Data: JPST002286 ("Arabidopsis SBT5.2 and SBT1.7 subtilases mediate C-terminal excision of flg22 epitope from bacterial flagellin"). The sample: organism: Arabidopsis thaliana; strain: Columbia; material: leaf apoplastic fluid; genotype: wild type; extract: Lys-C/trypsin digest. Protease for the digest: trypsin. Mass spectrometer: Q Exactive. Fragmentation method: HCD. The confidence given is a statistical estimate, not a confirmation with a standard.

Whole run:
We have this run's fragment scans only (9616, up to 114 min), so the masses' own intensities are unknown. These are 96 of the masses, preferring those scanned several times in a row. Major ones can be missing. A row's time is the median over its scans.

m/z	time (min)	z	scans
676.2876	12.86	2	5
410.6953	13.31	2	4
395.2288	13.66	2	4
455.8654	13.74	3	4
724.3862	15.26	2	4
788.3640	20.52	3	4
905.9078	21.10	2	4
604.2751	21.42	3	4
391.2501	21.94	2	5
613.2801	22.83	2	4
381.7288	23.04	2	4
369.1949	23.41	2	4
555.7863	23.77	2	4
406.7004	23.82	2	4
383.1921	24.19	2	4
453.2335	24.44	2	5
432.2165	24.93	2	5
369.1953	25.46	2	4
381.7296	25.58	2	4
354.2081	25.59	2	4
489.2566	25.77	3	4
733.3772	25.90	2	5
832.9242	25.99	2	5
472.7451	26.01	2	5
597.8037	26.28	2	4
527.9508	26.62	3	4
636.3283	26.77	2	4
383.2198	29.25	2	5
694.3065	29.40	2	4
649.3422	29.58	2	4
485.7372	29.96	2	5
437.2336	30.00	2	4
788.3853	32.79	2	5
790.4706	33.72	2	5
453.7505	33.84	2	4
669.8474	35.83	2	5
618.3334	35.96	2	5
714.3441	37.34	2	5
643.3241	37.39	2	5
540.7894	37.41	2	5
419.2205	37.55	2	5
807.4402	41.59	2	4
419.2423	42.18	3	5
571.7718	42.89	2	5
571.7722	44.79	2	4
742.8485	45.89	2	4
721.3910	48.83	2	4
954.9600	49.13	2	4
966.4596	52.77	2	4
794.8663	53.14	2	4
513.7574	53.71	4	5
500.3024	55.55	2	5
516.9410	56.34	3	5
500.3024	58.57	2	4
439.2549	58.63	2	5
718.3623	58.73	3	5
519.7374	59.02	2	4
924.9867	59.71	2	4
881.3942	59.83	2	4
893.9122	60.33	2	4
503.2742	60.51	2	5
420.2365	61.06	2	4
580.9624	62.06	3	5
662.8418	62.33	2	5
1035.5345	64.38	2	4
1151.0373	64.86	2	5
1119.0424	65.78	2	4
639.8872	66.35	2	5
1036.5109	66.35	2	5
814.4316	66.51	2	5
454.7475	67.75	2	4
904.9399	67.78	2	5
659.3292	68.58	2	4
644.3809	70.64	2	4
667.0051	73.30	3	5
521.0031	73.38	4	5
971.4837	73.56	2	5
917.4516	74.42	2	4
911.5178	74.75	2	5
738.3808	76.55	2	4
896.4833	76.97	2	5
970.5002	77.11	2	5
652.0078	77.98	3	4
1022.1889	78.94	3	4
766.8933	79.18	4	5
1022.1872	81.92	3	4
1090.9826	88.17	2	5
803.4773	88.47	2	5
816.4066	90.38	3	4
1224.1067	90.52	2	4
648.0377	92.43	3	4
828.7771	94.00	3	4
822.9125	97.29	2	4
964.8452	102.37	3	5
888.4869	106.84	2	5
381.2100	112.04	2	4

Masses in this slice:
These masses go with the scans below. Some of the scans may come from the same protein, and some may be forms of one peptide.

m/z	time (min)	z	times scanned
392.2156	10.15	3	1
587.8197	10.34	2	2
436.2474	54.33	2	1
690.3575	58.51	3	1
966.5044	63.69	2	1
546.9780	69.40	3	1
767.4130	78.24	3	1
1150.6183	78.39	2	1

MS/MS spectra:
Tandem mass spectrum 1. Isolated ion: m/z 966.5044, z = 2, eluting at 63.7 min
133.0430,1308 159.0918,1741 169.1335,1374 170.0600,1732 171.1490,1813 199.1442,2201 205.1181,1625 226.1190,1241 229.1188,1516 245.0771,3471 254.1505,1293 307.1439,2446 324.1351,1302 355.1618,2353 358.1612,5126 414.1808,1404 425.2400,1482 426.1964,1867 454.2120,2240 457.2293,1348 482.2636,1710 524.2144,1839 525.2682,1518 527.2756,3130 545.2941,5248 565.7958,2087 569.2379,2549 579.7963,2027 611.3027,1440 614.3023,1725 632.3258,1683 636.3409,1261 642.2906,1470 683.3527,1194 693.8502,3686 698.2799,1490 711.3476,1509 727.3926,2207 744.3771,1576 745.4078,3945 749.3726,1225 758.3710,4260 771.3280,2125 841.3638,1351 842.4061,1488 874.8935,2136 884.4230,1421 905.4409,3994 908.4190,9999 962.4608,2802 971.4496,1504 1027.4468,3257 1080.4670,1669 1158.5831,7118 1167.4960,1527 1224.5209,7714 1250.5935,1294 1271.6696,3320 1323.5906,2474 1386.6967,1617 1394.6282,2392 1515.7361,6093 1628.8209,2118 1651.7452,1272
Assignments: y2 +VS 205.1181, b5 545.2941, b6 +S 632.3258, b7 +L 745.4078, b8 +C(cam) 905.4409, b9 +G 962.4608, b11 +PV 1158.5831, b11^2+ 579.7963, b12 +I 1271.6696, b12^2+ 636.3409, b13 +D 1386.6967, b13^2+ 693.8502, b14 +E 1515.7361, b14^2+ 758.3710, b15 +I 1628.8209, b7-18 727.3926, b14-18^2+ 749.3726, int. GPV 254.1505, int. IDE 358.1612, int. C(cam)GPV 414.1808, int. PVID 425.2400, int. VIDE 457.2293, immonium C(cam) 133.0430
Best candidate: KTDTVSLC(cam)GPVIDEIVVS (prob. 0.99)
From: F17A17.37 protein (ATHA2-1, Q9SFB1, Arabidopsis thaliana)

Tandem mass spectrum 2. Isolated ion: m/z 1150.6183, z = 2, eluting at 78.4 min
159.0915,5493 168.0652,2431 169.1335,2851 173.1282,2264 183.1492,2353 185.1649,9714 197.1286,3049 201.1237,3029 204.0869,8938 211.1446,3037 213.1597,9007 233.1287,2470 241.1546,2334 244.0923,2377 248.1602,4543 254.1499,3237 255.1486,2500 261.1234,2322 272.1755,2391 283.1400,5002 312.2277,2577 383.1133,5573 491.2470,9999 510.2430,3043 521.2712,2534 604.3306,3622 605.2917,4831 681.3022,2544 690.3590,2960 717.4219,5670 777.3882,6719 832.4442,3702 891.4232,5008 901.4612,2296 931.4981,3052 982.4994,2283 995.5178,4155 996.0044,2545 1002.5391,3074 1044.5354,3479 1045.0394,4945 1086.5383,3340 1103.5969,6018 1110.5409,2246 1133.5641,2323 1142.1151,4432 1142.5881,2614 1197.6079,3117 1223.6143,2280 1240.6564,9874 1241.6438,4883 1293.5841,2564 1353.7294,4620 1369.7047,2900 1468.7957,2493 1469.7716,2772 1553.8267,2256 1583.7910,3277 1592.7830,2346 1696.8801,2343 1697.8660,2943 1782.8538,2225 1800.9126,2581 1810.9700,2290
Assignments: y2 +TK 248.1602, y4 +NE 491.2470, y5 +I 604.3306, y6 +L 717.4219, y7 +D 832.4442, y8 +V 931.4981, y9 +A 1002.5391, y10 +T 1103.5969, y11 +H 1240.6564, y12 +L 1353.7294, y14 +SL 1553.8267, y16 +SC(cam) 1800.9126, y19^2+ +VST 1044.5354, b2 +LV 213.1597, b3 +V 312.2277, b11 1197.6079, b13 +TA 1369.7047, b14 +V 1468.7957, b15 +D 1583.7910, b16 +L 1696.8801, y11-17 1223.6143, a2 185.1649, precursor-17^2+ 1142.1151, int. SL-28 173.1282, int. SL 201.1237, int. NE 244.0923, y19^2+ iso1 1045.0394
Best candidate: LVVSTSC(cam)SLLHTAVDLINETK (prob. 0.99)
From: 5-methyltetrahydropteroyltriglutamate--homocysteine methyltransferase 1 (MS1, O50008, Arabidopsis thaliana) (or a close relative)

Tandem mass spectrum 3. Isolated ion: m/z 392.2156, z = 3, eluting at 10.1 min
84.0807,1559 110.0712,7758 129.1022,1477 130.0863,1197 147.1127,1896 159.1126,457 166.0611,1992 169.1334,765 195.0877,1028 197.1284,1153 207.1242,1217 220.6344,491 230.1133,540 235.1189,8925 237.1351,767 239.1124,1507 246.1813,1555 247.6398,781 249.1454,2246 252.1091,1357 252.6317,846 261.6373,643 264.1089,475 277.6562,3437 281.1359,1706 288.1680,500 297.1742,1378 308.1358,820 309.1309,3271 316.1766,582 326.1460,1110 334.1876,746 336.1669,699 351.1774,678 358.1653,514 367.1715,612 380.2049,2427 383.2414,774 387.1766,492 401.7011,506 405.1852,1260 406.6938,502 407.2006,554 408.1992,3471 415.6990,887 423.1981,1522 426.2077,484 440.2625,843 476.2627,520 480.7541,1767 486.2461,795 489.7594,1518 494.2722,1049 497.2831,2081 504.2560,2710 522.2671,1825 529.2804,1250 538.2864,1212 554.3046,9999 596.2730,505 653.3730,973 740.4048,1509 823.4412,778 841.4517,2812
Assignments: y1 +K 147.1127, y2 +V 246.1813, y3 +H 383.2414, y4 +G 440.2625, y4^2+ 220.6344, y5 +G 497.2831, y5^2+ 249.1454, y6 +G 554.3046, y6^2+ 277.6562, y7 +V 653.3730, y8 +S 740.4048, y9 +T 841.4517, y10^2+ +H 489.7594, y11^2+ +P 538.2864, b2 +VP 197.1284, b3 +H 334.1876, b5 +TS 522.2671, b5^2+ 261.6373, y1-18 129.1022, y1-17 130.0863, y9-18 823.4412, y10-18^2+ 480.7541, y11-18^2+ 529.2804, b3-18 316.1766, b5-18 504.2560, b5-18^2+ 252.6317, a2 169.1334, a5 494.2722, int. GH 195.0877, int. PH-28 207.1242, int. PH 235.1189, int. HV 237.1351, int. HT 239.1124, int. GGH 252.1091, int. HTS-18 308.1358, int. GGGH 309.1309, int. HTS 326.1460, int. PHT 336.1669, int. GGHV 351.1774, int. PHTS 423.1981, immonium K-17 84.0807, immonium H 110.0712
Best candidate: VPHTSVGGGHVK (prob. 0.99)
From: F17A17.37 protein (ATHA2-1, Q9SFB1, Arabidopsis thaliana)

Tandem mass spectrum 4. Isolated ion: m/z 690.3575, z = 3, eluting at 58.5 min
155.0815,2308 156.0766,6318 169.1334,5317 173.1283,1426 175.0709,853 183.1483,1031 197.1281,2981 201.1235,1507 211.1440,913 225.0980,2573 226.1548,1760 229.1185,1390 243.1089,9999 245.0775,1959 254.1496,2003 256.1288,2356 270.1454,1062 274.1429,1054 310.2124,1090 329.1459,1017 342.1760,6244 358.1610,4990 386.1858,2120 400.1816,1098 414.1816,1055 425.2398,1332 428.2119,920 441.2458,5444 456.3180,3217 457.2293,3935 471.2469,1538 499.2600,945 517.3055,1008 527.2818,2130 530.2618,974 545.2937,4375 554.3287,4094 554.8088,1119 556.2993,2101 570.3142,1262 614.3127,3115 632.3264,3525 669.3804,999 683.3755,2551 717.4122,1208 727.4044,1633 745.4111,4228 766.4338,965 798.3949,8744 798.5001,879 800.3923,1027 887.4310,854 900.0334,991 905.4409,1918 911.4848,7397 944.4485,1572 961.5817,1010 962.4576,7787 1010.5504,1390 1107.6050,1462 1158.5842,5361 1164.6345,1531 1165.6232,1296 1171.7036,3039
Against scan 1, this peptide measures about 137.06 Da heavier. Shared peaks include scan 1's b5, b6, b7, b8, b9 and b11. Shifted by that mass: scan 1's y2 to 342.1760 (y3 here).
Assignments: y1 +H 156.0766, y2 +S 243.1089, y3 +V 342.1760, y4 +V 441.2458, y5 +I 554.3287, y6 +E 683.3755, y7 +D 798.3949, y8 +I 911.4848, y9 +V 1010.5504, y10 +P 1107.6050, y11 +G 1164.6345, b5 545.2937, b6 +S 632.3264, b7 +L 745.4111, b8 +C(cam) 905.4409, b9 +G 962.4576, b10^2+ +P 530.2618, b11 +V 1158.5842, y2-18 225.0980, b4-18 428.2119, b5-18 527.2818, b6-18 614.3127, b7-18 727.4044, b8-18 887.4310, b9-18 944.4485, a7 717.4122, int. GP 155.0815, int. PV-28 169.1334, int. TV-28 173.1283, int. PV 197.1281, int. TV 201.1235, int. ID 229.1185, int. DE 245.0775, int. GPV 254.1496, int. PVI 310.2124, int. IDE 358.1610, int. C(cam)GPV 414.1816, int. PVID 425.2398, int. VIDE 457.2293, int. IDEI 471.2469
Best candidate: KTDTVSLC(cam)GPVIDEIVVSH (prob. 0.99)
From: F17A17.37 protein (ATHA2-1, Q9SFB1, Arabidopsis thaliana)

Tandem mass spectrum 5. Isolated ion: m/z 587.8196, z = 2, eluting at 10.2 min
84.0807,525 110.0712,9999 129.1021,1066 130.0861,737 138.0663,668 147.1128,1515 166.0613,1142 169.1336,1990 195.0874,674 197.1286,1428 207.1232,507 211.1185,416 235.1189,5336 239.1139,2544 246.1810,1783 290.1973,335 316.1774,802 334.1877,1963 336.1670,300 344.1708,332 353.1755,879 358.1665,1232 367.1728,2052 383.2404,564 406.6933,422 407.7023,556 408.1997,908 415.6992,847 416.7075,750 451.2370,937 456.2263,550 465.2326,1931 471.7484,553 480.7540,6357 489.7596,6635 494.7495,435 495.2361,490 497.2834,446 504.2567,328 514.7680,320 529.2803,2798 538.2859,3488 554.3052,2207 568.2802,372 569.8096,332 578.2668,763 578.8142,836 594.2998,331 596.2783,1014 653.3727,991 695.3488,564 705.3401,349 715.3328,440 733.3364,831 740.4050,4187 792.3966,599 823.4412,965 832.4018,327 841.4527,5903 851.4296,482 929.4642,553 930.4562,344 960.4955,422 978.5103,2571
The same neutral mass as scan 3, in a different charge state and at about the same time. The peaks in common include that scan's y3, y5, y6, y7, y8, y9, y10^2+ and y11^2+.
Assignments: y1 +K 147.1128, y2 +V 246.1810, y3 +H 383.2404, y5 +GG 497.2834, y6 +G 554.3052, y7 +V 653.3727, y8 +S 740.4050, y9 +T 841.4527, y10 +H 978.5103, y10^2+ 489.7596, y11^2+ +P 538.2859, b2 +VP 197.1286, b3 +H 334.1877, b9 792.3966, b10 +H 929.4642, b10^2+ 465.2326, b11^2+ +V 514.7680, y1-18 129.1021, y1-17 130.0861, y9-18 823.4412, y10-18 960.4955, y10-18^2+ 480.7540, y11-18^2+ 529.2803, b3-18 316.1774, b5-18 504.2567, b10-18^2+ 456.2263, a2 169.1336, precursor-18^2+ 578.8142, int. GH 195.0874, int. PH-28 207.1232, int. HT-28 211.1185, int. PH 235.1189, int. HT 239.1139, int. PHT 336.1670, immonium K-17 84.0807, immonium H 110.0712
Best candidate: VPHTSVGGGHVK (prob. 0.99)
From: F17A17.37 protein (ATHA2-1, Q9SFB1, Arabidopsis thaliana)

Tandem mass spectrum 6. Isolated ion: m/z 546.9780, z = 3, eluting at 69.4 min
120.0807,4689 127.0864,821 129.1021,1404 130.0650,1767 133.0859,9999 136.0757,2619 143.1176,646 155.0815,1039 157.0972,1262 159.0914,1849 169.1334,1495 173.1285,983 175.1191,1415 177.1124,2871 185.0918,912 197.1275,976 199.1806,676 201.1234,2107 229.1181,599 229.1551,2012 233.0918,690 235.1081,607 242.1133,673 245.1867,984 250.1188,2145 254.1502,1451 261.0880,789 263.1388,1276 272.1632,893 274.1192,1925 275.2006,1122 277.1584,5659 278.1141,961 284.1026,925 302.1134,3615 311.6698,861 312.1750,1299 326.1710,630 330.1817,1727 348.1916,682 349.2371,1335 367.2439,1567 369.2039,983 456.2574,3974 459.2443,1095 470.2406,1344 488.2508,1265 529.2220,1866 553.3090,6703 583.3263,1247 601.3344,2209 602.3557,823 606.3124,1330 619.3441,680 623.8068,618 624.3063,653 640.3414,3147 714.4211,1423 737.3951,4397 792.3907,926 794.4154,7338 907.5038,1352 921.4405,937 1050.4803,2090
Assignments: y1 +R 175.1191, y4 +PSP 456.2574, y5 +P 553.3090, y5^2+ 277.1584, y6 +S 640.3414, y7 +P 737.3951, y7^2+ 369.2039, y8 +G 794.4154, y9 +I 907.5038, b2 +IS 201.1234, b3 +F 348.1916, b6 +LGT 619.3441, y6-18^2+ 311.6698, b3-18 330.1817, b6-18 601.3344, b7-18 714.4211, a2 173.1285, int. GP-28 127.0864, int. GP 155.0815, int. PS-28 157.0972, int. PS 185.0918, int. SF 235.1081, int. GPS 242.1133, int. LGT-18 254.1502, int. LGT 272.1632, immonium F 120.0807
Best candidate: ISFLGTLIGPSPPSPR (prob. 0.99)
From: Subtilisin-like protease SBT1.4 (SBT1.4, Q9LVJ1, Arabidopsis thaliana)

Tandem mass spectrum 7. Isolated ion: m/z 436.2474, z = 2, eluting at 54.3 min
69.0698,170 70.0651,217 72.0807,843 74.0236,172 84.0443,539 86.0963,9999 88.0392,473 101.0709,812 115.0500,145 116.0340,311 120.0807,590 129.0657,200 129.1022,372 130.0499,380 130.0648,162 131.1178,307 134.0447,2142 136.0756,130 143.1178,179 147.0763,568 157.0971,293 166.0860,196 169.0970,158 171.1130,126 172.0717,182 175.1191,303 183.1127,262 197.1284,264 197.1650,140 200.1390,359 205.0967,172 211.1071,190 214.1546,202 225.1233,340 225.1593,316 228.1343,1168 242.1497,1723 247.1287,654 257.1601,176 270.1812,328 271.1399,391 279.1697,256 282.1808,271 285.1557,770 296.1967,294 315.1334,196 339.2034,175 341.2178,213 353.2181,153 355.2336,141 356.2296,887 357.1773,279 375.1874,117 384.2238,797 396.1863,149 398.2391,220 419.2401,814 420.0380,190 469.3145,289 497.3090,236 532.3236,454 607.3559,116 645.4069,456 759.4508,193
Assignments: y1 +D 134.0447, y2 +I 247.1287, y3 +Q 375.1874, b2 +GG 115.0500, b3 +I 228.1343, b4 +G 285.1557, b5 +V 384.2238, b6 +I 497.3090, y1-18 116.0340, y3-18 357.1773, b7-18 607.3559, a3 200.1390, a4 257.1601, a5 356.2296, a6 469.3145, int. GV-28 129.1022, int. GI-28 143.1178, int. GV 157.0971, int. GI 171.1130, int. IQ-28 214.1546, int. IQ 242.1497, int. IGV 270.1812, int. VIQ 341.2178, int. IQI 355.2336, int. GVIQ 398.2391, immonium V 72.0807, immonium Q-17 84.0443, immonium L/I 86.0963, immonium D 88.0392, immonium Q 101.0709
Best candidate: GGIGVIQID (prob. 0.99)
From: 5-methyltetrahydropteroyltriglutamate--homocysteine methyltransferase 1 (MS1, O50008, Arabidopsis thaliana) (or a close relative)

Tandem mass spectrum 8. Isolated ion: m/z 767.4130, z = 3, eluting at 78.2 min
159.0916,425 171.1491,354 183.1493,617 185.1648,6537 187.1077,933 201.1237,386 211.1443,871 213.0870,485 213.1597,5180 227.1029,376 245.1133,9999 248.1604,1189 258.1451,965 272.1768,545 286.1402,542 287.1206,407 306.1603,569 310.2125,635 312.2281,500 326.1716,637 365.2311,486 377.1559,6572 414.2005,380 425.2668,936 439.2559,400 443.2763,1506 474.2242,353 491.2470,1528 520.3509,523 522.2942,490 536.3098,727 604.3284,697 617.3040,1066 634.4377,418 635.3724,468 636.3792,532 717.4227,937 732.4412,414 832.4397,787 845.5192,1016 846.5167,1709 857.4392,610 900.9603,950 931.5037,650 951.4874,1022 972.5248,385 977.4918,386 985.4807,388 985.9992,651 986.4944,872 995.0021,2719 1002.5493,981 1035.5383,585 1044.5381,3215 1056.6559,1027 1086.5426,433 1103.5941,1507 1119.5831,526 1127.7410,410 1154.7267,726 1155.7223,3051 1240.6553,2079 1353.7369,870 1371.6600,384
Same neutral mass as scan 2, in a different charge state and at about the same time. Shared peaks include that scan's y6, y7, y8, y9, y10, y11, y12 and y19^2+.
Assignments: y2 +TK 248.1604, y4 +NE 491.2470, y5 +I 604.3284, y6 +L 717.4227, y7 +D 832.4397, y8 +V 931.5037, y9 +A 1002.5493, y10 +T 1103.5941, y11 +H 1240.6553, y12 +L 1353.7369, y15^2+ +C(cam)SL 857.4392, y16^2+ +S 900.9603, y17^2+ +T 951.4874, y18^2+ +S 995.0021, y19^2+ +V 1044.5381, b2 +LV 213.1597, b3 +V 312.2281, y4-17 474.2242, y18-18^2+ 985.9992, y18-17^2+ 986.4944, y19-18^2+ 1035.5383, a2 185.1648, int. VS 187.1077, int. SL 201.1237, int. AVD 286.1402
Best candidate: LVVSTSC(cam)SLLHTAVDLINETK (prob. 0.99)
From: 5-methyltetrahydropteroyltriglutamate--homocysteine methyltransferase 1 (MS1, O50008, Arabidopsis thaliana) (or a close relative)

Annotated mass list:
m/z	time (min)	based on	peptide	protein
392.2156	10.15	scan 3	VPHTSVGGGHVK	ATHA2-1
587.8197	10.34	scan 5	VPHTSVGGGHVK	ATHA2-1
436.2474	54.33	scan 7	GGIGVIQID	MS1 (or a close relative)
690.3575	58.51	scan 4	KTDTVSLC(cam)GPVIDEIVVSH	ATHA2-1
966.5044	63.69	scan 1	KTDTVSLC(cam)GPVIDEIVVS	ATHA2-1
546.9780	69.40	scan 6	ISFLGTLIGPSPPSPR	SBT1.4
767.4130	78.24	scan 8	LVVSTSC(cam)SLLHTAVDLINETK	MS1 (or a close relative)
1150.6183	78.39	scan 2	LVVSTSC(cam)SLLHTAVDLINETK	MS1 (or a close relative)

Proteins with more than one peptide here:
- Scans 1, 3, 4 and 5: 3 peptides of F17A17.37 protein (ATHA2-1, Q9SFB1, Arabidopsis thaliana). These scans cover residues 308-319 and 345-363 of its 365 residues.
- Scans 2, 7 and 8: 2 peptides of 5-methyltetrahydropteroyltriglutamate--homocysteine methyltransferase 1 (MS1, O50008, Arabidopsis thaliana). These scans cover residues 322-342 and 597-605 of its 765 residues. Each could also come from a close relative.